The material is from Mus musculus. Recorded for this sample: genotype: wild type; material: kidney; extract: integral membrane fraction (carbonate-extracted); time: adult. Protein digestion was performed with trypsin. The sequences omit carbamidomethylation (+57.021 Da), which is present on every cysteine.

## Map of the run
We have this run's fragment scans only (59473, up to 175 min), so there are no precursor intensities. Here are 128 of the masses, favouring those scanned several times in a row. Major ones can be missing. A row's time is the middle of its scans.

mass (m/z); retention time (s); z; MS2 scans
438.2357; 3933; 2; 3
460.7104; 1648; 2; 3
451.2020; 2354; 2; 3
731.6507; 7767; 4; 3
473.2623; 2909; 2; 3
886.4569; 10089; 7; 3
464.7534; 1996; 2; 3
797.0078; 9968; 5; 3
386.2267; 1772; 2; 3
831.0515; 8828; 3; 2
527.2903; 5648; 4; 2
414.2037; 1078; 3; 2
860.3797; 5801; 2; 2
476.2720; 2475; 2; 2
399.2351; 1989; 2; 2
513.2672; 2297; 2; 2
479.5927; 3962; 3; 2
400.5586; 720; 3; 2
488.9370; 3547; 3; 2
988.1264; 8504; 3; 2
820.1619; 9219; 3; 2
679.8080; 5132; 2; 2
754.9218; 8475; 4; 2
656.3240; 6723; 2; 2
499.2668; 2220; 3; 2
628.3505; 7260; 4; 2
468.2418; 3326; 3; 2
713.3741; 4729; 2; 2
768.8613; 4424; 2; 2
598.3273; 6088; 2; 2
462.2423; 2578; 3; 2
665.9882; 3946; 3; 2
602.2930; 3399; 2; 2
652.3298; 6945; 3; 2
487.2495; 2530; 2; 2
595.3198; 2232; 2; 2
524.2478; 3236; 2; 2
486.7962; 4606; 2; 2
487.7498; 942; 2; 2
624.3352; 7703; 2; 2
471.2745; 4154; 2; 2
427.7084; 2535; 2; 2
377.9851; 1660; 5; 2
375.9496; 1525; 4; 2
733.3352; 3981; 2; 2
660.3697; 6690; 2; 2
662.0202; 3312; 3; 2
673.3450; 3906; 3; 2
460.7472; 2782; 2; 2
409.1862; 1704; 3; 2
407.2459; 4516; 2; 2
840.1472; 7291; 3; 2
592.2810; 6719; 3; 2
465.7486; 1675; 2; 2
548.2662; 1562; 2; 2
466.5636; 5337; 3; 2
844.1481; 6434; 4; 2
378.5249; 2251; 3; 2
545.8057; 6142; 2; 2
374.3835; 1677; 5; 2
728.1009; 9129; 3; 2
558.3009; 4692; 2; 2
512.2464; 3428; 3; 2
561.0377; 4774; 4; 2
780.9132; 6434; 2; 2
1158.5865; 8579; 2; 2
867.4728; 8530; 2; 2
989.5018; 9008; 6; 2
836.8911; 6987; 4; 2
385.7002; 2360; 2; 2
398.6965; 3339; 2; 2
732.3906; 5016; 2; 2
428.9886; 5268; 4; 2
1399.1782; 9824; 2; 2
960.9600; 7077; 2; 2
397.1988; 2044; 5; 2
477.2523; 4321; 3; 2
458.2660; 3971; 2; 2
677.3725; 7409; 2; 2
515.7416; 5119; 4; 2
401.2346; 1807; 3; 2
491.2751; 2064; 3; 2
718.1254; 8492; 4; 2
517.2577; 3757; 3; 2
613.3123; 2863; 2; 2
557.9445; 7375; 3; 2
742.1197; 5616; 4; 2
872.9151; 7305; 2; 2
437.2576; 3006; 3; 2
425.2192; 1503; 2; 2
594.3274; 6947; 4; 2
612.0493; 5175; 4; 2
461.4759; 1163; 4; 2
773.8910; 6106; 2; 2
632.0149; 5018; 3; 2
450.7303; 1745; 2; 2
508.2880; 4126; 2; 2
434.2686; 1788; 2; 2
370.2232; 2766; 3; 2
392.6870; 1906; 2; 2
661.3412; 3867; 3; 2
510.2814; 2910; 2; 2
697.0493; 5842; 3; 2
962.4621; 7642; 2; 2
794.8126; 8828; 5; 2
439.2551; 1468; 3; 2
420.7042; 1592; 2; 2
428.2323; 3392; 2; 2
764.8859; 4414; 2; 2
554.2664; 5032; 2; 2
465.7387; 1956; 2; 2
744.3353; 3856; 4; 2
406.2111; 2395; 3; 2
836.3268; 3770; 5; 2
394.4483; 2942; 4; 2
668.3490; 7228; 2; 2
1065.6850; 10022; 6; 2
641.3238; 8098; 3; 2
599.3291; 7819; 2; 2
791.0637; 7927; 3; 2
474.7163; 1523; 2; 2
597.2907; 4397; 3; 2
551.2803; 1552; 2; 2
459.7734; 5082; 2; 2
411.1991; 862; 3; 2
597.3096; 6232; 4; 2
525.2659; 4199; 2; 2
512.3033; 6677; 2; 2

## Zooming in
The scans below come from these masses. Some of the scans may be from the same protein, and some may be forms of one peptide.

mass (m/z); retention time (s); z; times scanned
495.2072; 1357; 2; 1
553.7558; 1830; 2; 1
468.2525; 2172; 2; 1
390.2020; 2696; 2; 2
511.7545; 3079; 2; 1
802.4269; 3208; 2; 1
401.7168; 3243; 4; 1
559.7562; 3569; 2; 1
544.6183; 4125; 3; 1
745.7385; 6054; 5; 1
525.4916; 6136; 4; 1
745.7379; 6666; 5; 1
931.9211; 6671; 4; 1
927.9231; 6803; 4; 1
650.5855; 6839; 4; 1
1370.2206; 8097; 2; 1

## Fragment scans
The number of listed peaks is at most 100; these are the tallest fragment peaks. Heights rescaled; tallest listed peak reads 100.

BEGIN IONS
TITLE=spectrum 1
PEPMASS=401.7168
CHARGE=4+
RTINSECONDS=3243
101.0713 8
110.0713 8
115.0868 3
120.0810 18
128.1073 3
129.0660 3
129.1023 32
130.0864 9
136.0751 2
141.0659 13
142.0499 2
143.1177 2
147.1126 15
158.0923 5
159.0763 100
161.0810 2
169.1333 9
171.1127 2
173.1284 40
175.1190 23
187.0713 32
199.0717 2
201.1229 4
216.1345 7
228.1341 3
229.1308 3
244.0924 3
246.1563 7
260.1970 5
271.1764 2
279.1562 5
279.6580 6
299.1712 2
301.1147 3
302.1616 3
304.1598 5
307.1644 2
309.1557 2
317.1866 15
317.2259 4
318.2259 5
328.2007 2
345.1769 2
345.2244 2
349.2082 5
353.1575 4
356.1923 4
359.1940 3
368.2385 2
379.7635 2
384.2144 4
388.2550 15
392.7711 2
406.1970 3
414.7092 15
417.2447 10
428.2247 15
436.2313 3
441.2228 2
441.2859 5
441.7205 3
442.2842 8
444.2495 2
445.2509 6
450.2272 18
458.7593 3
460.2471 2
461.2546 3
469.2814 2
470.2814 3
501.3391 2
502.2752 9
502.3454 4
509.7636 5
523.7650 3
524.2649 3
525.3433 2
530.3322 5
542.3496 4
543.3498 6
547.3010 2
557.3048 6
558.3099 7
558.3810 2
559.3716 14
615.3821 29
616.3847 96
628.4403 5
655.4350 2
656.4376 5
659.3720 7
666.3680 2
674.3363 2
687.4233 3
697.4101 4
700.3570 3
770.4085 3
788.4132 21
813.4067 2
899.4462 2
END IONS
Assignments: 175.1190 -> y_1 | 450.2272 -> b_8 2+ | 120.0810 -> imm F | 428.2247 -> y_4-NH3 | 414.7092 -> b_7 2+ | 110.0713 -> imm H | 101.0713 -> imm Q | 246.1563 -> y_2 | 445.2509 -> y_4 | 158.0923 -> y_1-NH3 | 353.1575 -> b_3 | 700.3570 -> b_6 | 406.1970 -> b_7-NH3 2+ | 524.2649 -> b_9 2+ iso1 | 441.7205 -> b_8-NH3 2+ | 229.1308 -> y_2-NH3 | 523.7650 -> b_9 2+ | 899.4462 -> b_8 | 199.0717 -> b_2-NH3 | 441.2228 -> b_8-H2O 2+
Ranking: {"TNHPLHQAFLQAAR": "99%"}
Source protein: Choline dehydrogenase, mitochondrial (Chdh, Q8BJ64)

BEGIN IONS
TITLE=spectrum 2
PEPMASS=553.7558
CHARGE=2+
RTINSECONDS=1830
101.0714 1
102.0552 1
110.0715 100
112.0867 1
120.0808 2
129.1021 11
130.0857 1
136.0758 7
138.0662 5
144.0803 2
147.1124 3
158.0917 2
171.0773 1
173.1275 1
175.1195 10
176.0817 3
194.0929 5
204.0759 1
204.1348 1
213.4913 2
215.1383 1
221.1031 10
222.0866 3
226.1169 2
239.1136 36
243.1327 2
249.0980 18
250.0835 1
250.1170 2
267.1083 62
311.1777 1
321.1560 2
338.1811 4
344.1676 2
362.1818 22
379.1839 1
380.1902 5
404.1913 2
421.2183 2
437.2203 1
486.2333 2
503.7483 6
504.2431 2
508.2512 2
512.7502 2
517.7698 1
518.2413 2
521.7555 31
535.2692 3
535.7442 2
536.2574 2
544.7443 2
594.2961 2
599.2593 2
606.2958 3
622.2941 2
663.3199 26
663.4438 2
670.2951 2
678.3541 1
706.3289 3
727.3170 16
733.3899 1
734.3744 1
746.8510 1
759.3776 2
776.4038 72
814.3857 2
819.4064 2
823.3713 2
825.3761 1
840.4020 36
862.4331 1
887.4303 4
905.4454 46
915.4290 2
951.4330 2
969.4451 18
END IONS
Assignments: 110.0715 -> imm H | 776.4038 -> y_7-CH4SO | 267.1083 -> b_2 | 905.4454 -> y_8-CH4SO | 239.1136 -> a_2 | 840.4020 -> y_7 | 521.7555 -> parent-CH4SO 2+ | 663.3199 -> y_6-CH4SO | 362.1818 -> b_3-H2O | 249.0980 -> b_2-H2O | 969.4451 -> y_8 | 727.3170 -> y_6 | 175.1195 -> y_1 | 136.0758 -> imm Y | 380.1902 -> b_3 | 338.1811 -> y_2 | 606.2958 -> y_5-CH4SO | 321.1560 -> y_2-NH3 | 158.0917 -> y_1-NH3 | 508.2512 -> b_5 | 544.7443 -> parent-H2O 2+ | 951.4330 -> y_8-H2O | 599.2593 -> y_4 | 670.2951 -> y_5 | 421.2183 -> y_3-CH4SO | 243.1327 -> EL internal | 823.3713 -> y_7-NH3 | 622.2941 -> b_6 | 594.2961 -> a_6 | 215.1383 -> EL-CO internal | 102.0552 -> imm E | 112.0867 -> imm R-NH3
Ranking: {"HELGANM(ox)YR": "99%"}
Source protein: Choline dehydrogenase, mitochondrial (Chdh, Q8BJ64)

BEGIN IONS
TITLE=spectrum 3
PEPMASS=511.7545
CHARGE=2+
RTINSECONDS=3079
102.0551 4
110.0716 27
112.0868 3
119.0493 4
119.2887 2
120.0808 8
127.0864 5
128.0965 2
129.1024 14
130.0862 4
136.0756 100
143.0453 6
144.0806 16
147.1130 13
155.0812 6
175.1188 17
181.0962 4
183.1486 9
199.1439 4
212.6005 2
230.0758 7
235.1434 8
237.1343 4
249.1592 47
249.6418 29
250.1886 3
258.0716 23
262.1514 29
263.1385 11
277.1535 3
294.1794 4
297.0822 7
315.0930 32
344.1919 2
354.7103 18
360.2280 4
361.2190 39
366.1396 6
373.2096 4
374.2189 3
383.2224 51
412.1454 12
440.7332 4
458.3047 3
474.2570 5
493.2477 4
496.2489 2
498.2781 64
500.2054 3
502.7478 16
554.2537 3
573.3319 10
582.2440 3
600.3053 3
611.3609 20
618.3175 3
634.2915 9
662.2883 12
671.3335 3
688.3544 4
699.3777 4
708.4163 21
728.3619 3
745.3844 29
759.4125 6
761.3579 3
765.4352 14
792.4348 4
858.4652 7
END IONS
Assignments: 498.2781 -> y_4 | 383.2224 -> y_7 2+ | 361.2190 -> y_3 | 315.0930 -> b_4 | 262.1514 -> y_2 | 110.0716 -> imm H | 258.0716 -> b_3 | 708.4163 -> y_6 | 611.3609 -> y_5 | 354.7103 -> y_6 2+ | 175.1188 -> y_1 | 502.7478 -> parent-H2O 2+ | 765.4352 -> y_7 | 412.1454 -> b_5 | 662.2883 -> b_7 | 634.2915 -> a_7 | 230.0758 -> a_3 | 297.0822 -> b_4-H2O | 155.0812 -> GP internal | 143.0453 -> b_2 | 127.0864 -> GP-CO internal | 440.7332 -> y_8 2+ | 237.1343 -> HV internal | 374.2189 -> y_7-H2O 2+ | 761.3579 -> b_8 | 112.0868 -> imm R-NH3 | 344.1919 -> y_3-NH3
Ranking: {"(fo)-GGDGPLHVSR": "90%"}
Source protein: Choline dehydrogenase, mitochondrial (Chdh, Q8BJ64)

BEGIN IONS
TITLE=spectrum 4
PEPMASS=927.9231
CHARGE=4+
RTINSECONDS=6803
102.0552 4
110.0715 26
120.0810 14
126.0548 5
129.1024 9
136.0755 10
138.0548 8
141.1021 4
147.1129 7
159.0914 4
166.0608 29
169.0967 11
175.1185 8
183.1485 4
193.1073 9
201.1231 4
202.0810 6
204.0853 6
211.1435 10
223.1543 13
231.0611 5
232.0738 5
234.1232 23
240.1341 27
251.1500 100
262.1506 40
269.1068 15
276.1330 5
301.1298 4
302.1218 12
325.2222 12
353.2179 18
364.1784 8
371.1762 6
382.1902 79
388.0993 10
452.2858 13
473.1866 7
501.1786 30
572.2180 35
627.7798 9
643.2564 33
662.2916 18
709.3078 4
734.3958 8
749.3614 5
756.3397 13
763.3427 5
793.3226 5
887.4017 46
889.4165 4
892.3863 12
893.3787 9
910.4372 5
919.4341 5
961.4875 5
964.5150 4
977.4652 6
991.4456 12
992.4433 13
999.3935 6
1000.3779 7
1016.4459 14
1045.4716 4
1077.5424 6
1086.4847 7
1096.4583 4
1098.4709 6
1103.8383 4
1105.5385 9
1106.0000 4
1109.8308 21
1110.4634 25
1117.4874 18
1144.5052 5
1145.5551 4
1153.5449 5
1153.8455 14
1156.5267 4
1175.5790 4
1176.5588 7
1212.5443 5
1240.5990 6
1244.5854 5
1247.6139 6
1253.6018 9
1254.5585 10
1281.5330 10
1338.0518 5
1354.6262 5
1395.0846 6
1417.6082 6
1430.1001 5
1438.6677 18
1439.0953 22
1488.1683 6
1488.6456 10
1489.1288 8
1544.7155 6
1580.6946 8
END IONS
Assignments: 251.1500 -> b_2 | 382.1902 -> b_3 | 887.4017 -> y_8 | 262.1506 -> y_2 | 240.1341 -> PAA internal | 110.0715 -> imm H | 1109.8308 -> y_28 3+ | 662.2916 -> y_6 | 1117.4874 -> y_10 | 353.2179 -> PAAL internal | 269.1068 -> HM internal | 1016.4459 -> y_9 | 223.1543 -> a_2 | 992.4433 -> y_24 3+ | 452.2858 -> PAALV internal | 892.3863 -> y_21 3+ | 169.0967 -> PA internal | 1281.5330 -> y_20 2+ | 1254.5585 -> y_11 | 136.0755 -> imm Y | 627.7798 -> y_11 2+ | 175.1185 -> y_1 | 734.3958 -> b_7 | 1580.6946 -> y_13 | 364.1784 -> b_3-H2O | 1086.4847 -> y_17 2+ | 1488.1683 -> y_24 2+ | 1395.0846 -> y_22 2+ | 371.1762 -> MPAA internal | 1417.6082 -> y_12 | 202.0810 -> SN internal | 1338.0518 -> y_21 2+ | 1430.1001 -> y_23-NH3 2+ | 231.0611 -> DD internal | 102.0552 -> imm E | 141.1021 -> PA-CO internal | 159.0914 -> imm W | 709.3078 -> y_12 2+ | 301.1298 -> NW internal
Ranking: {"IHMPAALVSNLCDDKYNWYYHTEPQPGMDSR": "99%"}
Source protein: Choline dehydrogenase, mitochondrial (Chdh, Q8BJ64)

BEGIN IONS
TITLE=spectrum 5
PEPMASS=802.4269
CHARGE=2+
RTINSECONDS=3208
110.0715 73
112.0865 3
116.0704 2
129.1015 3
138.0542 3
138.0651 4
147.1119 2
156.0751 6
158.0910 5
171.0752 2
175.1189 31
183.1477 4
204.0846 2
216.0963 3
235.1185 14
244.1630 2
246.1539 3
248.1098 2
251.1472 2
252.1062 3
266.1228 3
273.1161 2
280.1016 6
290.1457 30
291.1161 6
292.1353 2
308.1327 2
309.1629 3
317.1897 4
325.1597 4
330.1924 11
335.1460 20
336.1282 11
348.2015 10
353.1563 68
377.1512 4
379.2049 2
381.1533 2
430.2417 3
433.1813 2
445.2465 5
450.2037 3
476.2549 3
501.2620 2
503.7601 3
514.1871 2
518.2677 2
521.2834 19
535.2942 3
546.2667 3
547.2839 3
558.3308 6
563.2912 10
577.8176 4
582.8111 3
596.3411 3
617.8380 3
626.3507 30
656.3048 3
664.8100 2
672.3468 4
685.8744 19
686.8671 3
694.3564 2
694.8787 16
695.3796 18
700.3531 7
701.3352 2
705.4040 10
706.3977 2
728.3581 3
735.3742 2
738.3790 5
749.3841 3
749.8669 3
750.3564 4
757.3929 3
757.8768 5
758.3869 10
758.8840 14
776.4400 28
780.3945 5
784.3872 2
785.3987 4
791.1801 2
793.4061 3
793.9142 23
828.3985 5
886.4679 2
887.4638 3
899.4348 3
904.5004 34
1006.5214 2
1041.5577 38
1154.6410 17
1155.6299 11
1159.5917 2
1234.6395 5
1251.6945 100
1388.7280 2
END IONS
Same neutral mass as scan 1, in a different charge state. The peaks in common include scan 1's b_3, b_6, b_8, y_1, y_2 and y_4.
Assignments: 1251.6945 -> y_11 | 110.0715 -> imm H | 353.1563 -> b_3 | 1041.5577 -> y_9 | 904.5004 -> y_8 | 175.1189 -> y_1 | 626.3507 -> y_11 2+ | 776.4400 -> y_7 | 793.9142 -> parent-NH3 2+ | 335.1460 -> b_3-H2O | 521.2834 -> y_9 2+ | 695.3796 -> y_12 2+ iso1 | 1154.6410 -> y_10 | 694.8787 -> y_12 2+ | 235.1185 -> HP internal | 336.1282 -> b_3-NH3 | 348.2015 -> HPL internal | 563.2912 -> b_5 | 705.4040 -> y_6 | 700.3531 -> b_6 | 558.3308 -> y_5 | 158.0910 -> y_1-NH3 | 445.2465 -> y_4 | 828.3985 -> b_7 | 317.1897 -> y_3 | 577.8176 -> y_10 2+ | 325.1597 -> a_3 | 617.8380 -> y_11-NH3 2+ | 887.4638 -> y_8-NH3 | 546.2667 -> b_5-NH3 | 266.1228 -> HQ internal | 450.2037 -> b_4 | 535.2942 -> a_5 | 246.1539 -> y_2 | 793.4061 -> parent-H2O 2+ | 899.4348 -> b_8 | 216.0963 -> b_2 | 252.1062 -> NH internal | 112.0865 -> imm R-NH3 | 1388.7280 -> y_12 | 379.2049 -> LHQ internal | 1159.5917 -> b_10 | 433.1813 -> b_4-NH3 | 251.1472 -> LH internal
Ranking: {"TNHPLHQAFLQAAR": "99%"}
Source protein: Choline dehydrogenase, mitochondrial (Chdh, Q8BJ64)

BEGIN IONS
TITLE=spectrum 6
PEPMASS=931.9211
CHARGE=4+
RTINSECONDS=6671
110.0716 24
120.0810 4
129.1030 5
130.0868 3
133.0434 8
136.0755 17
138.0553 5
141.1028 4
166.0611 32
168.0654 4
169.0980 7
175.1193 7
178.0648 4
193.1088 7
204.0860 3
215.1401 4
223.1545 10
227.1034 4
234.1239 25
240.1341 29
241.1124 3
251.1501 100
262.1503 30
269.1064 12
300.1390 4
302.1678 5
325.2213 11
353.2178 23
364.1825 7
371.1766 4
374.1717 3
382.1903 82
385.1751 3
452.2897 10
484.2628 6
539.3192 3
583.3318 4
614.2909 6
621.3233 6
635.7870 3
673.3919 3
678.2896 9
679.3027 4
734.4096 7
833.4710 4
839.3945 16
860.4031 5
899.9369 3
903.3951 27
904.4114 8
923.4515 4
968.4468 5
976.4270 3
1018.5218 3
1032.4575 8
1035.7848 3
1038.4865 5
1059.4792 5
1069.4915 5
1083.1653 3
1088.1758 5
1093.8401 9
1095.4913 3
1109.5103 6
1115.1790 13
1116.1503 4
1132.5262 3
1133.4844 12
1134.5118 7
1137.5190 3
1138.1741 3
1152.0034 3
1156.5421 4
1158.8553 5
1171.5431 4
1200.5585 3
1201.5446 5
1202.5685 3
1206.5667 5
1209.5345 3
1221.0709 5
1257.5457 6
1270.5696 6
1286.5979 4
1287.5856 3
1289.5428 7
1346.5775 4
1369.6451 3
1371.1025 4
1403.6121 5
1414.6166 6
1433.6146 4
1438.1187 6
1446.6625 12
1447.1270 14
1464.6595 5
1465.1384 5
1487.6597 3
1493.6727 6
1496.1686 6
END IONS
Compared with scan 4, the neutral mass is about 15.99 Da heavier. Recurring here: scan 4's b_2, b_3, b_7, y_1 and y_2. Moved by the same mass: that scan's y_6 to 678.2896, y_8 to 903.3951, y_9 to 1032.4575, y_10 to 1133.4844, y_11 to 1270.5696.
Assignments: 251.1501 -> b_2 | 382.1903 -> b_3 | 262.1503 -> y_2 | 240.1341 -> PAA internal | 903.3951 -> y_8 | 110.0716 -> imm H | 353.2178 -> PAAL internal | 136.0755 -> imm Y | 1115.1790 -> y_28 3+ | 269.1064 -> HM internal | 1133.4844 -> y_10 | 452.2897 -> PAALV internal | 223.1545 -> a_2 | 678.2896 -> y_6 | 1032.4575 -> y_9 | 133.0434 -> imm C(cam) | 1289.5428 -> y_20 2+ | 169.0980 -> PA internal | 175.1193 -> y_1 | 734.4096 -> b_7 | 364.1825 -> b_3-H2O | 1438.1187 -> y_23-NH3 2+ | 1496.1686 -> y_24 2+ | 621.3233 -> b_6 | 614.2909 -> y_6-CH4SO | 1270.5696 -> y_11 | 968.4468 -> y_9-CH4SO | 1158.8553 -> y_29 3+ | 1069.4915 -> y_10-CH4SO | 1433.6146 -> y_12 | 141.1028 -> PA-CO internal | 371.1766 -> MPAA internal | 300.1390 -> MPA internal | 833.4710 -> b_8 | 227.1034 -> EP internal | 1487.6597 -> y_24-NH3 2+ | 241.1124 -> HM-CO internal | 539.3192 -> PAALVS internal | 1209.5345 -> y_19 2+ | 635.7870 -> y_11 2+ | 1152.0034 -> y_18 2+ | 1137.5190 -> b_19-H2O 2+ | 1287.5856 -> b_21-H2O 2+
Ranking: {"IHMPAALVSNLCDDKYNWYYHTEPQPGM(ox)DSR": "99%"}
Source protein: Choline dehydrogenase, mitochondrial (Chdh, Q8BJ64)

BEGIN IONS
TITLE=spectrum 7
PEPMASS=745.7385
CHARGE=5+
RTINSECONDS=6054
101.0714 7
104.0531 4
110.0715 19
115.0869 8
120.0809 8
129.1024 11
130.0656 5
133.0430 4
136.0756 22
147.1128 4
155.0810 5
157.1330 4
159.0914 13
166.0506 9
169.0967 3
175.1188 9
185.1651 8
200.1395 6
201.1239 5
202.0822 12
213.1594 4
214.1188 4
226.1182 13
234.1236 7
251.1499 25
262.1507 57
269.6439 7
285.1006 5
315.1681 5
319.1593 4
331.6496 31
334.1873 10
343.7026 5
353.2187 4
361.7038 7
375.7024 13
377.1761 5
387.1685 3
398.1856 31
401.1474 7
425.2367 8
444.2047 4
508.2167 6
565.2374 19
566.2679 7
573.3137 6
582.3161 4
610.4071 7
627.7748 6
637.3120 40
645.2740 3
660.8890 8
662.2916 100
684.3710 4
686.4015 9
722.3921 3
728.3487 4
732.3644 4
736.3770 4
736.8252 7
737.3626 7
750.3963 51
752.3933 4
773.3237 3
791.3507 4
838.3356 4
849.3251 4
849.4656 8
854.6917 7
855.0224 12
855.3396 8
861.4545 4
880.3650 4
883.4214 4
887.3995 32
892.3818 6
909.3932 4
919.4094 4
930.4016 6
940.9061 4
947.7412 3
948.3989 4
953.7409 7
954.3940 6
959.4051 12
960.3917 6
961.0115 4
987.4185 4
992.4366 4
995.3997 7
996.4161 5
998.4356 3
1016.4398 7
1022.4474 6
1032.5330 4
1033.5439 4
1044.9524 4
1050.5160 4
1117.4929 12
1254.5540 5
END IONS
The same neutral mass as scan 6, at another charge, but 10 min earlier. A modification may sit on another residue here, which would move the fragments between the two sites. Recurring here: that scan's b_2, y_1 and y_2.
Assignments: 662.2916 -> y_6 | 262.1507 -> y_2 | 750.3963 -> b_7 | 637.3120 -> b_6 | 887.3995 -> y_8 | 331.6496 -> y_6 2+ | 398.1856 -> b_3 | 251.1499 -> b_2 | 136.0756 -> imm Y | 565.2374 -> y_5 | 110.0715 -> imm H | 375.7024 -> b_7 2+ | 159.0914 -> imm W | 226.1182 -> PQ internal | 855.0224 -> y_20 3+ iso1 | 202.0822 -> SN internal | 1117.4929 -> y_10 | 959.4051 -> y_23 3+ | 334.1873 -> b_3-CH4SO | 686.4015 -> b_7-CH4SO | 175.1188 -> y_1 | 425.2367 -> b_8 2+ | 849.4656 -> b_8 | 185.1651 -> LV-CO internal | 401.1474 -> PGMD internal | 1016.4398 -> y_9 | 566.2679 -> b_5 | 101.0714 -> imm Q | 854.6917 -> y_20 3+ | 573.3137 -> b_11-H2O 2+ | 508.2167 -> y_4 | 892.3818 -> y_21 3+ | 930.4016 -> y_22 3+ | 627.7748 -> y_11 2+ | 377.1761 -> y_3 | 315.1681 -> SNL internal | 285.1006 -> HM(ox) internal | 1254.5540 -> y_11 | 155.0810 -> PG internal | 1033.5439 -> b_10-H2O iso1 | 1032.5330 -> b_10-H2O | 992.4366 -> y_24 3+ | 213.1594 -> LV internal | 133.0430 -> imm C(cam) | 319.1593 -> b_6 2+ | 444.2047 -> y_8 2+ | 940.9061 -> y_15 2+ | 353.2187 -> PAAL internal | 104.0531 -> imm M | 582.3161 -> b_11 2+ | 169.0967 -> PA internal | 773.3237 -> y_7-NH3 | 998.4356 -> y_9-H2O | 387.1685 -> y_7-NH3 2+
Ranking: {"IHM(ox)PAALVSNLCDDKYNWYYHTEPQPGMDSR": "99%"}
Source protein: Choline dehydrogenase, mitochondrial (Chdh, Q8BJ64)

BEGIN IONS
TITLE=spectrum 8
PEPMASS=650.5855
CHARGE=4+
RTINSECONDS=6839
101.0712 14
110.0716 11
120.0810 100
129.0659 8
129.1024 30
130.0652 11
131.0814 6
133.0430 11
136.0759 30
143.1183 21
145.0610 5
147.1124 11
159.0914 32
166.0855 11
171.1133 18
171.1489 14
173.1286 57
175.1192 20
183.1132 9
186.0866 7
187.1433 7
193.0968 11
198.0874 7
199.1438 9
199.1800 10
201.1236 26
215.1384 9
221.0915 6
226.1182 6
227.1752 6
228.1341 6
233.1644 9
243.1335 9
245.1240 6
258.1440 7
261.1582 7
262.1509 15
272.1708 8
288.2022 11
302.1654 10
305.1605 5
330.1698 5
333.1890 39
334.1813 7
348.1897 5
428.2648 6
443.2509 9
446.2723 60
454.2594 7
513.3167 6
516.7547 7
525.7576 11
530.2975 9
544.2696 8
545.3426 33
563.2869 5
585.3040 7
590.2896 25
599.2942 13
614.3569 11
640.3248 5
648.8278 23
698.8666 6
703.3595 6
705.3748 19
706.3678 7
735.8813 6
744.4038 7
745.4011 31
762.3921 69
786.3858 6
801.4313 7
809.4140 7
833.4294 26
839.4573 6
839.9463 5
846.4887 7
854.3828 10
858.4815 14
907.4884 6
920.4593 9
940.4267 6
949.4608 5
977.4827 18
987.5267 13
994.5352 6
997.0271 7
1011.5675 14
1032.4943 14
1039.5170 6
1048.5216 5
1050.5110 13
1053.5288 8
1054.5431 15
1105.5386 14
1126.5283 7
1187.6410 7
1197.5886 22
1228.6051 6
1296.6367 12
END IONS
Assignments: 120.0810 -> imm F | 762.3921 -> y_7 | 446.2723 -> y_4 | 333.1890 -> y_3 | 545.3426 -> y_5 | 136.0759 -> imm Y | 833.4294 -> y_8 | 590.2896 -> b_11-H2O 2+ | 648.8278 -> b_12 2+ | 1197.5886 -> b_11 | 143.1183 -> a_2 | 175.1192 -> y_1 | 705.3748 -> y_6 | 977.4827 -> y_10 | 171.1133 -> b_2 | 262.1509 -> y_2 | 171.1489 -> VV-CO internal | 1032.4943 -> b_10-H2O | 1105.5386 -> y_12 | 101.0712 -> GA-CO internal | 599.2942 -> b_11 2+ | 1050.5110 -> b_10 | 1296.6367 -> b_12 | 133.0430 -> imm C(cam) | 525.7576 -> b_10 2+ | 199.1438 -> VV internal | 920.4593 -> y_9 | 129.0659 -> GA internal | 544.2696 -> y_12-H2O 2+ | 516.7547 -> b_10-H2O 2+ | 186.0866 -> GAG internal | 258.1440 -> b_3 | 245.1240 -> y_2-NH3 | 428.2648 -> y_4-H2O | 228.1341 -> VGA internal | 1048.5216 -> y_11 | 145.0610 -> GS internal | 949.4608 -> b_9 | 640.3248 -> b_7-NH3 | 348.1897 -> TFV internal
Ranking: {"VASVGKDEYTFVVVGAGSAGCVLASR": "99%"}
Source protein: Choline dehydrogenase, mitochondrial (Chdh, Q8BJ64)

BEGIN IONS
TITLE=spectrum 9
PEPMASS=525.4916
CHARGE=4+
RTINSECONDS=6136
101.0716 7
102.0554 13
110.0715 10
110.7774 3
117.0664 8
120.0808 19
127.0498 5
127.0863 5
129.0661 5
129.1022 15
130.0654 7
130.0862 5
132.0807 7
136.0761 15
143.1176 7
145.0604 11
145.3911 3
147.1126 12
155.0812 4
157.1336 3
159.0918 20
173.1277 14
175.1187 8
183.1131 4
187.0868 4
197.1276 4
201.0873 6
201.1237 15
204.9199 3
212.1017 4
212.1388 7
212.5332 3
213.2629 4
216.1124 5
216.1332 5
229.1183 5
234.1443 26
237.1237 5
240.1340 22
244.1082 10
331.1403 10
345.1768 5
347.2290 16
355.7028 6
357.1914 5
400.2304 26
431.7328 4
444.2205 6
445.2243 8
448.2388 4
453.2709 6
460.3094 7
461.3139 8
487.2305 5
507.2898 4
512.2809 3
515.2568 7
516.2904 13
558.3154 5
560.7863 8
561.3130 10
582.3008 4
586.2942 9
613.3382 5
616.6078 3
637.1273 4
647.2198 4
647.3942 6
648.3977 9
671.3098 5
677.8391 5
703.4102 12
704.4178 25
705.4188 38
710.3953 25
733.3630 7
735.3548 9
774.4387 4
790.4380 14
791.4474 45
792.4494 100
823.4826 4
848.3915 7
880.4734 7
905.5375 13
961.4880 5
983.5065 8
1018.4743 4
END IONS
Assignments: 710.3953 -> y_5 | 159.0918 -> imm W | 120.0808 -> imm F | 129.1022 -> y_1-H2O | 136.0761 -> imm Y | 102.0554 -> a_1 | 147.1126 -> y_1 | 110.0715 -> imm H | 735.3548 -> y_11 2+ | 560.7863 -> y_8 2+ | 983.5065 -> y_7 | 848.3915 -> y_13-NH3 2+ | 355.7028 -> y_5 2+ | 677.8391 -> y_10 2+ | 613.3382 -> y_4 | 130.0862 -> y_1-NH3 | 823.4826 -> y_6
Ranking: {"EGAEGWDYAHCLPYFRK": "99%"}
Source protein: Choline dehydrogenase, mitochondrial (Chdh, Q8BJ64)
Apparently also in the isolation window: GSLSGWILSK/2 at m/z 524.30, with 145.0604 -> b_2 | 234.1443 -> y_2 | 345.1768 -> b_4 | 347.2290 -> y_3 | 460.3094 -> y_4 | 703.4102 -> y_6

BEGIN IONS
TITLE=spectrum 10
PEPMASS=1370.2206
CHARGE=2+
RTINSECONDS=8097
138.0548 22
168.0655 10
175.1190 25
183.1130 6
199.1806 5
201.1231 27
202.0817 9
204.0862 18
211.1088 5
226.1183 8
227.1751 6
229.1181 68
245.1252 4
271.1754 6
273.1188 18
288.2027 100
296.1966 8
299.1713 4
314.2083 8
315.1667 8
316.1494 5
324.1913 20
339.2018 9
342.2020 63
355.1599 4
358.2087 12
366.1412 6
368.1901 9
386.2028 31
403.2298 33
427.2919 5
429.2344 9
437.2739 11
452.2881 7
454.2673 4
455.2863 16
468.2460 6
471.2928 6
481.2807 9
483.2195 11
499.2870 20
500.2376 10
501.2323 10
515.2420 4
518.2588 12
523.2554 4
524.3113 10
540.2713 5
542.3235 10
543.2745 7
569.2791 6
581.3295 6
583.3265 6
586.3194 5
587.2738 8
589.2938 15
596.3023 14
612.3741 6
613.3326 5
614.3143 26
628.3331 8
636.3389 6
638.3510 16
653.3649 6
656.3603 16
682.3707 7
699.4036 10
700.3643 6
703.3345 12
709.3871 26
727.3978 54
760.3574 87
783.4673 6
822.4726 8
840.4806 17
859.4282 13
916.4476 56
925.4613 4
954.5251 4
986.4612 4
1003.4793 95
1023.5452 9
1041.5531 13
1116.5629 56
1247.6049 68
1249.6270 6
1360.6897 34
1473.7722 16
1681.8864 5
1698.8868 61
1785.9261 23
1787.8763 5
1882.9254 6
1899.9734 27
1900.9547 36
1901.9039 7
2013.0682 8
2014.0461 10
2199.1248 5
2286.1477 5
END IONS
Assignments: 288.2027 -> y_2 | 1003.4793 -> y_10 | 760.3574 -> y_7 | 1247.6049 -> y_12 | 229.1181 -> b_2 | 342.2020 -> b_3 | 1698.8868 -> y_16 | 1116.5629 -> y_11 | 916.4476 -> y_9 | 727.3978 -> b_8 | 1360.6897 -> y_13 | 403.2298 -> y_3 | 386.2028 -> y_3-NH3 | 1899.9734 -> y_18 | 201.1231 -> a_2 | 709.3871 -> b_8-H2O | 175.1190 -> y_1 | 1785.9261 -> y_17 | 324.1913 -> b_3-H2O | 273.1188 -> SGGA internal | 840.4806 -> b_9 | 638.3510 -> b_7-H2O | 1473.7722 -> y_14 | 455.2863 -> b_4 | 656.3603 -> b_7 | 589.2938 -> y_5 | 859.4282 -> y_8 | 1041.5531 -> b_11 | 518.2588 -> y_4 | 703.3345 -> y_6 | 437.2739 -> b_4-H2O | 699.4036 -> a_8 | 524.3113 -> b_5-H2O | 542.3235 -> b_5 | 501.2323 -> y_4-NH3 | 1023.5452 -> b_11-H2O | 202.0817 -> NS internal | 339.2018 -> PQL internal | 226.1183 -> PQ internal | 314.2083 -> a_3 | 822.4726 -> b_9-H2O | 315.1667 -> INS internal | 452.2881 -> PQLL internal | 583.3265 -> PQLLM internal | 581.3295 -> b_6-H2O | 271.1754 -> y_2-NH3 | 1882.9254 -> y_18-NH3 | 227.1751 -> IL internal | 211.1088 -> b_2-H2O | 199.1806 -> IL-CO internal | 427.2919 -> a_4 | 299.1713 -> AIN internal | 954.5251 -> b_10 | 986.4612 -> y_10-NH3
Ranking: {"EVILSGGAINSPQLLMLSGVGNADDLR": "99%"}
Source protein: Choline dehydrogenase, mitochondrial (Chdh, Q8BJ64)

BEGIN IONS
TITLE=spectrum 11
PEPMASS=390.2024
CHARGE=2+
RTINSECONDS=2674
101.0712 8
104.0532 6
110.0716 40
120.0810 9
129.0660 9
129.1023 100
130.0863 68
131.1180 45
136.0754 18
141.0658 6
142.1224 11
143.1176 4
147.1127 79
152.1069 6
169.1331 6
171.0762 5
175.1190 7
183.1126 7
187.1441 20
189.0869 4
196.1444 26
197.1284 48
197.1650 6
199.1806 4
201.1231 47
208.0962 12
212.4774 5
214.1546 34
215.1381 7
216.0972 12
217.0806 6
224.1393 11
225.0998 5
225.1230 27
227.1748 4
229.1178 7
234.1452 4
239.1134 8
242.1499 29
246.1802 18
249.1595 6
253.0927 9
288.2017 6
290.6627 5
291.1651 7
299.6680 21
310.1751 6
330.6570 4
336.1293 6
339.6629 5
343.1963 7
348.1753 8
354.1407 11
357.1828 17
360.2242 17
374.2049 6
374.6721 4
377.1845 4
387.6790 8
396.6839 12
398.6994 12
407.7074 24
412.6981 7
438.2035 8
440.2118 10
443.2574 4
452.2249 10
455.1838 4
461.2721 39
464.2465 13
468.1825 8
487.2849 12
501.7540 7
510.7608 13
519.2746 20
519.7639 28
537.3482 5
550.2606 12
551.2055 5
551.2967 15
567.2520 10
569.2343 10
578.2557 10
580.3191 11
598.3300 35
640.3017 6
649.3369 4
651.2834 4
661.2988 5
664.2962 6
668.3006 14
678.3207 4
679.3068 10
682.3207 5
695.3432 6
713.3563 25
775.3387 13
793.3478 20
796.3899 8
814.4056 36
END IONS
Assignments: 129.1023 -> y_1-H2O | 147.1127 -> y_1 | 130.0863 -> y_1-NH3 | 201.1231 -> a_2 | 551.2967 -> y_5 | 487.2849 -> y_5-CH4SO | 438.2035 -> y_4 | 291.1651 -> y_3 | 229.1178 -> b_2 | 104.0532 -> imm M | 374.2049 -> y_4-CH4SO | 234.1452 -> y_2
Ranking: {"DLLM(ox)GSK": "98%"}
Source protein: Choline dehydrogenase, mitochondrial (Chdh, Q8BJ64)
Apparently also in the isolation window: IQLTDHTNVK/3 at m/z 390.22, with 242.1499 -> b_2 | 246.1802 -> y_2 | 360.2242 -> y_3 | 461.2721 -> y_4 | 598.3300 -> y_5 | 713.3563 -> y_6 | 814.4056 -> y_7

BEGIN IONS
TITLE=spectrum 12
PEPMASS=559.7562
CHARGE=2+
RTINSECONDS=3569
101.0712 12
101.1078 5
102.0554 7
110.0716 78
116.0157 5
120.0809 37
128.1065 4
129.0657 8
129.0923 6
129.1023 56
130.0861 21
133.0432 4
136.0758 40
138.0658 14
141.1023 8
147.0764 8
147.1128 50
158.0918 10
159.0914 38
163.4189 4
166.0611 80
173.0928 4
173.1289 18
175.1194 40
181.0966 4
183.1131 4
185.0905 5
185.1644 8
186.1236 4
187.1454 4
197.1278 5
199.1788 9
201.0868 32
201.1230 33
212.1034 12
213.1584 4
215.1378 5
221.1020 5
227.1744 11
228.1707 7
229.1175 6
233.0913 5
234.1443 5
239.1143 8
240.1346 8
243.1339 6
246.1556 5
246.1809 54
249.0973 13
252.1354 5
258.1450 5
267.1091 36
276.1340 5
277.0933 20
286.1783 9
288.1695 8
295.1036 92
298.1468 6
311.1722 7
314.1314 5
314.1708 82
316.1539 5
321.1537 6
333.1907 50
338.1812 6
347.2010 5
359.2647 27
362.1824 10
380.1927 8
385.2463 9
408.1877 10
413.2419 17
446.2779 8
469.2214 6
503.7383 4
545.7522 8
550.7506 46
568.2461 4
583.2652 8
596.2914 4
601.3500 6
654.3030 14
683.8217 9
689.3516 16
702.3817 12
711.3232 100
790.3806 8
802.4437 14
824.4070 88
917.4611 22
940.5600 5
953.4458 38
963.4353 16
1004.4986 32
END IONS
Assignments: 711.3232 -> y_6 | 295.1036 -> b_2 | 824.4070 -> y_7 | 166.0611 -> b_1 | 110.0716 -> imm H | 550.7506 -> parent-H2O 2+ | 175.1194 -> y_1 | 136.0758 -> imm Y | 953.4458 -> y_8 | 267.1091 -> a_2 | 277.0933 -> b_2-H2O | 138.0658 -> a_1 | 654.3030 -> y_5 | 101.0712 -> GA-CO internal | 408.1877 -> b_3 | 158.0918 -> y_1-NH3 | 583.2652 -> y_4 | 380.1927 -> a_3 | 129.0657 -> GA internal | 102.0554 -> imm E | 338.1812 -> y_2 | 243.1339 -> EL internal | 321.1537 -> y_2-NH3 | 469.2214 -> y_3 | 215.1378 -> EL-CO internal
Ranking: {"(fo)-HELGANMYR": "90%"}
Source protein: Choline dehydrogenase, mitochondrial (Chdh, Q8BJ64)

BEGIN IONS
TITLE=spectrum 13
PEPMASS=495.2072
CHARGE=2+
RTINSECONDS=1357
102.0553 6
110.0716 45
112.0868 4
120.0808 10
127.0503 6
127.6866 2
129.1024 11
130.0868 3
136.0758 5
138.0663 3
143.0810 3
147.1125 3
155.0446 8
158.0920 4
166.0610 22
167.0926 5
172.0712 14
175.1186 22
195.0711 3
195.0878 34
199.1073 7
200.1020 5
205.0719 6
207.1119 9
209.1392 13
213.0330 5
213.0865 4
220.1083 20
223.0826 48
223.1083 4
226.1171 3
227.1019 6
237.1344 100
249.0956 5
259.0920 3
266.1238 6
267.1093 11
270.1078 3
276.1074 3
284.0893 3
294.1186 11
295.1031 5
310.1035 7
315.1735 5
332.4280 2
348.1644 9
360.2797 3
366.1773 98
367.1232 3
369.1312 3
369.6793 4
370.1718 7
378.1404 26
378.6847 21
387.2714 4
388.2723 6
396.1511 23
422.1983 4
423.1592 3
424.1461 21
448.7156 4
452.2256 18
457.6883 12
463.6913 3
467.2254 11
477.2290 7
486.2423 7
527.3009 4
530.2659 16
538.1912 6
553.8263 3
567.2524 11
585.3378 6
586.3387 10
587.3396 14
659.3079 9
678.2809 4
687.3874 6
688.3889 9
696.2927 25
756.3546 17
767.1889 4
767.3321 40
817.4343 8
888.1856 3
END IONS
Assignments: 223.0826 -> b_2 | 110.0716 -> imm H | 767.3321 -> y_6 | 195.0878 -> a_2 | 696.2927 -> y_5 | 175.1186 -> y_1 | 452.2256 -> y_3 | 294.1186 -> b_3 | 567.2524 -> y_4 | 205.0719 -> b_2-H2O | 266.1238 -> a_3 | 538.1912 -> b_5 | 102.0553 -> imm E | 136.0758 -> imm Y | 678.2809 -> y_5-H2O | 158.0920 -> y_1-NH3 | 112.0868 -> imm R-NH3 | 423.1592 -> b_4 | 276.1074 -> b_3-H2O
Ranking: {"(fo)-GHAEDYNR": "75%", "anything else": "25%"}
Source protein: Choline dehydrogenase, mitochondrial (Chdh, Q8BJ64), if the peptide is right

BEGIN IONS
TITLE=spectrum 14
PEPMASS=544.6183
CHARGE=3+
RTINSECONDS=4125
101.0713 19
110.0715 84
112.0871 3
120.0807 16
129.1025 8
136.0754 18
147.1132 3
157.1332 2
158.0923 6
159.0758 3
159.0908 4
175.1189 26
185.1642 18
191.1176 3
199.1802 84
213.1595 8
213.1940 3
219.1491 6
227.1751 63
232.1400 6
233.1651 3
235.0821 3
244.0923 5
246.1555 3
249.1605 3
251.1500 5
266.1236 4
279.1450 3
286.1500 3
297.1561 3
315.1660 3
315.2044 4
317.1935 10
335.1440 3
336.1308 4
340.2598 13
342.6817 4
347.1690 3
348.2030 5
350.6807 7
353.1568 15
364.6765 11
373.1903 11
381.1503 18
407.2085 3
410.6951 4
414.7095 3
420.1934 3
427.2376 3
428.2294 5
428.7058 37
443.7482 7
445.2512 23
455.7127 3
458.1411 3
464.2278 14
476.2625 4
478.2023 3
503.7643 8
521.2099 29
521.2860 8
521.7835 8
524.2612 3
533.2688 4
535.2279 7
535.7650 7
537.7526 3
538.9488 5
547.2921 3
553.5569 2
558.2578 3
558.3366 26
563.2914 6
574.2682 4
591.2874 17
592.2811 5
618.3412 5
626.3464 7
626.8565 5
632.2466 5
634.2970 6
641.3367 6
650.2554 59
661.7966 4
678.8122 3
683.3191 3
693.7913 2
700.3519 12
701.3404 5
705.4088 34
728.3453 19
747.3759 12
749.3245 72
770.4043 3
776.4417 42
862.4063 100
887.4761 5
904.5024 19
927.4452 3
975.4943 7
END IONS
Compared with scan 5, the neutral mass is about 27.99 Da heavier. Shared peaks include that scan's y_3, y_4, y_5, y_6, y_7, y_8, y_9 2+ and y_11 2+. Moved by the same mass: that scan's b_2 to 244.0923, b_3 to 381.1503, b_4 to 478.2023, b_5 to 591.2874, b_6 to 728.3453.
Assignments: 110.0715 -> imm H | 776.4417 -> y_7 | 428.7058 -> b_7 2+ | 705.4088 -> y_6 | 558.3366 -> y_5 | 175.1189 -> y_1 | 445.2512 -> y_4 | 101.0713 -> imm Q | 728.3453 -> b_6 | 904.5024 -> y_8 | 381.1503 -> b_3 | 591.2874 -> b_5 | 120.0807 -> imm F | 353.1568 -> a_3 | 464.2278 -> b_8 2+ | 700.3519 -> a_6 | 364.6765 -> b_6 2+ | 317.1935 -> y_3 | 521.7835 -> y_9 2+ iso1 | 521.2860 -> y_9 2+ | 626.3464 -> y_11 2+ | 563.2914 -> a_5 | 158.0923 -> y_1-NH3 | 887.4761 -> y_8-NH3 | 244.0923 -> b_2 | 348.2030 -> HPL internal | 428.2294 -> y_4-NH3 | 538.9488 -> parent-NH3 3+ | 574.2682 -> b_5-NH3 | 476.2625 -> PLHQ internal | 246.1555 -> y_2 | 427.2376 -> y_4-H2O | 420.1934 -> b_7-NH3 2+ | 455.7127 -> b_8-NH3 2+ | 537.7526 -> b_9 2+ | 927.4452 -> b_8 | 478.2023 -> b_4 | 112.0871 -> imm R-NH3 | 347.1690 -> QAF internal
Ranking: {"(fo)-TNHPLHQAFLQAAR": "80%", "anything else": "20%"}
Source protein: Choline dehydrogenase, mitochondrial (Chdh, Q8BJ64), if the peptide is right

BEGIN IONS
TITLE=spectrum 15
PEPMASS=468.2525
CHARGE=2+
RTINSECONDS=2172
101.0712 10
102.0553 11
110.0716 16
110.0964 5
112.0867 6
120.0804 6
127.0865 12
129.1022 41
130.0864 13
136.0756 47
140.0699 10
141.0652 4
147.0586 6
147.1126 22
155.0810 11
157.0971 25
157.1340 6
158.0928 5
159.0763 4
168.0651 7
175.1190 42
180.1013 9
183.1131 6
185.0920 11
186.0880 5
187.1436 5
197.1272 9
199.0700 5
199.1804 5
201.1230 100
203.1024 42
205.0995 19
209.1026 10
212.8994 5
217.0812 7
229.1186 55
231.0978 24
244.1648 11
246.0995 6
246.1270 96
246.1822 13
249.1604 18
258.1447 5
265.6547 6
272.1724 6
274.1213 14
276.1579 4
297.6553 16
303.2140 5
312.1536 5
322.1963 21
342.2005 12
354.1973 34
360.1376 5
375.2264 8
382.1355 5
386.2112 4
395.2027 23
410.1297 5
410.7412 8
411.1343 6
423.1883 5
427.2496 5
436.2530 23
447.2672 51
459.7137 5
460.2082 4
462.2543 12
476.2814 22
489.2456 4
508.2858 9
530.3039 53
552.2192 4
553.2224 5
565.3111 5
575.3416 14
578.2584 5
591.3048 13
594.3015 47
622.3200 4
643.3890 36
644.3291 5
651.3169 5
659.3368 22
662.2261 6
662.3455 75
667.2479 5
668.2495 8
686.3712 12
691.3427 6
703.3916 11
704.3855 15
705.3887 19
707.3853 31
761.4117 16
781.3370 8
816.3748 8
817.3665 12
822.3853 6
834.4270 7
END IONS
Compared with scan 11, this peptide measures about 156.10 Da heavier. The peaks in common include scan 11's b_2. Shifted by that mass: that scan's y_1 to 303.2140 (y_2 here), y_3 to 447.2672 (y_4 here), y_4 to 594.3015 (y_5 here), y_5 to 707.3853 (y_6 here).
Assignments: 201.1230 -> a_2 | 229.1186 -> b_2 | 530.3039 -> y_5-CH4SO | 447.2672 -> y_4 | 594.3015 -> y_5 | 175.1190 -> y_1 | 643.3890 -> y_6-CH4SO | 354.1973 -> y_6 2+ | 707.3853 -> y_6 | 436.2530 -> parent-CH4SO 2+ | 322.1963 -> y_6-CH4SO 2+ | 297.6553 -> y_5 2+ | 342.2005 -> b_3 | 410.7412 -> y_7 2+ | 112.0867 -> imm R-NH3 | 265.6547 -> y_5-CH4SO 2+ | 303.2140 -> y_2 | 158.0928 -> y_1-NH3
Ranking: {"DLLM(ox)GSKR": "99%"}
Source protein: Choline dehydrogenase, mitochondrial (Chdh, Q8BJ64)
Apparently also in the isolation window: TEEISEVK/2 at m/z 467.74, with 147.1126 -> y_1 | 231.0978 -> b_2 | 246.1822 -> y_2 | 360.1376 -> b_3 | 375.2264 -> y_3 | 462.2543 -> y_4 | 575.3416 -> y_5 | 704.3855 -> y_6

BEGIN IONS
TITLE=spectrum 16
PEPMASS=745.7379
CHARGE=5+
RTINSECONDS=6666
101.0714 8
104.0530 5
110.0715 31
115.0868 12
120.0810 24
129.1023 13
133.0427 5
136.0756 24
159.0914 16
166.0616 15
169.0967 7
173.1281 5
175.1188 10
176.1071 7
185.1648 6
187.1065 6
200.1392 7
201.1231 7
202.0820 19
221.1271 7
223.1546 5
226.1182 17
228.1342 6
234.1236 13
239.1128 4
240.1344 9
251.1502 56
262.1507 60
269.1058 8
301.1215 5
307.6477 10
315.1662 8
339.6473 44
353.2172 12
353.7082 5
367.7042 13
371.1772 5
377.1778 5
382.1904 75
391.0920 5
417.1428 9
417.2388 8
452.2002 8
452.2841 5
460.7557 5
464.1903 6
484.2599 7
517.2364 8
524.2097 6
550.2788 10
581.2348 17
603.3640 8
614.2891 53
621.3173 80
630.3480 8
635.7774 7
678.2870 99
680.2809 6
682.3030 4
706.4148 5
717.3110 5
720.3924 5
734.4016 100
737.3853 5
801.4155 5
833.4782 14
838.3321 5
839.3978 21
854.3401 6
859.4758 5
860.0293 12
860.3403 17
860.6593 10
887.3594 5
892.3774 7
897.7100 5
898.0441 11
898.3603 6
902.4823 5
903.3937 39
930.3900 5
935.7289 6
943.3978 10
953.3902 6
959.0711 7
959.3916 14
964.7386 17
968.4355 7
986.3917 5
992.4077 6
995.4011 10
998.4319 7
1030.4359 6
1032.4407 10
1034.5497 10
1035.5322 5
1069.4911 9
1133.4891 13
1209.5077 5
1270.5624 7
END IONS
Same neutral mass as scan 6, at another charge and at about the same time. Shared peaks include scan 6's y_1, y_2, y_6, y_8, y_9, y_10, y_11 2+ and y_19 2+.
Assignments: 734.4016 -> b_7 | 678.2870 -> y_6 | 621.3173 -> b_6 | 382.1904 -> b_3 | 262.1507 -> y_2 | 251.1502 -> b_2 | 614.2891 -> y_6-CH4SO | 339.6473 -> y_6 2+ | 903.3937 -> y_8 | 110.0715 -> imm H | 136.0756 -> imm Y | 839.3978 -> y_8-CH4SO | 202.0820 -> SN internal | 964.7386 -> y_23 3+ | 581.2348 -> y_5 | 226.1182 -> PQ internal | 159.0914 -> imm W | 1133.4891 -> y_10 | 367.7042 -> b_7 2+ | 353.2172 -> PAAL internal | 898.0441 -> y_21 3+ iso1 | 175.1188 -> y_1 | 307.6477 -> y_6-CH4SO 2+ | 550.2788 -> b_5 | 1034.5497 -> b_10 | 1032.4407 -> y_9 | 1069.4911 -> y_10-CH4SO | 417.1428 -> PGM(ox)D internal | 240.1344 -> PAA internal | 101.0714 -> imm Q | 517.2364 -> y_5-CH4SO | 315.1662 -> SNL internal | 417.2388 -> b_8 2+ | 452.2002 -> y_8 2+ | 269.1058 -> HM internal | 200.1392 -> NL-CO internal | 998.4319 -> y_16-CH4SO 2+ | 169.0967 -> PA internal | 635.7774 -> y_11 2+ | 935.7289 -> y_22 3+ | 1030.4359 -> y_16 2+ | 524.2097 -> y_4 | 187.1065 -> VS internal | 464.1903 -> YNW internal | 228.1342 -> NL internal | 391.0920 -> CDD internal | 371.1772 -> MPAA internal | 133.0427 -> imm C(cam) | 377.1778 -> y_3 | 897.7100 -> y_21 3+ | 223.1546 -> a_2 | 452.2841 -> PAALV internal | 104.0530 -> imm M | 717.3110 -> y_12 2+ | 1209.5077 -> y_19 2+ | 460.7557 -> b_9 2+ | 239.1128 -> HT internal
Ranking: {"IHMPAALVSNLCDDKYNWYYHTEPQPGM(ox)DSR": "99%"}
Source protein: Choline dehydrogenase, mitochondrial (Chdh, Q8BJ64)

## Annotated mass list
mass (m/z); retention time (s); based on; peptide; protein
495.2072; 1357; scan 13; (fo)-GHAEDYNR (uncertain); Chdh, if the peptide is right
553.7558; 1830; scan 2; HELGANM(ox)YR; Chdh
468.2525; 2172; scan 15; DLLM(ox)GSKR; Chdh
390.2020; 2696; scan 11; DLLM(ox)GSK; Chdh
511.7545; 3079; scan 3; (fo)-GGDGPLHVSR; Chdh
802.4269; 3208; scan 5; TNHPLHQAFLQAAR; Chdh
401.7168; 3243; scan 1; TNHPLHQAFLQAAR; Chdh
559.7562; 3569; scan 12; (fo)-HELGANMYR; Chdh
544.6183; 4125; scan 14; (fo)-TNHPLHQAFLQAAR (uncertain); Chdh, if the peptide is right
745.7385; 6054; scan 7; IHM(ox)PAALVSNLCDDKYNWYYHTEPQPGMDSR; Chdh
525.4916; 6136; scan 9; EGAEGWDYAHCLPYFRK; Chdh
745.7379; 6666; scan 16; IHMPAALVSNLCDDKYNWYYHTEPQPGM(ox)DSR; Chdh
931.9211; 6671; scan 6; IHMPAALVSNLCDDKYNWYYHTEPQPGM(ox)DSR; Chdh
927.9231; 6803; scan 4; IHMPAALVSNLCDDKYNWYYHTEPQPGMDSR; Chdh
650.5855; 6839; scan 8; VASVGKDEYTFVVVGAGSAGCVLASR; Chdh
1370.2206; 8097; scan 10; EVILSGGAINSPQLLMLSGVGNADDLR; Chdh

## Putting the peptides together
- Scans 1, 2, 3, 4, 5, 6, 7, 8, 9, 10, 11, 12, 15 and 16: 9 peptides of Choline dehydrogenase, mitochondrial (Chdh, Q8BJ64). These scans cover residues 35-60, 78-85, 90-120, 155-171, 175-193, 196-209 and 293-319 of its 596 residues. Scans 13 and 14 may belong here too.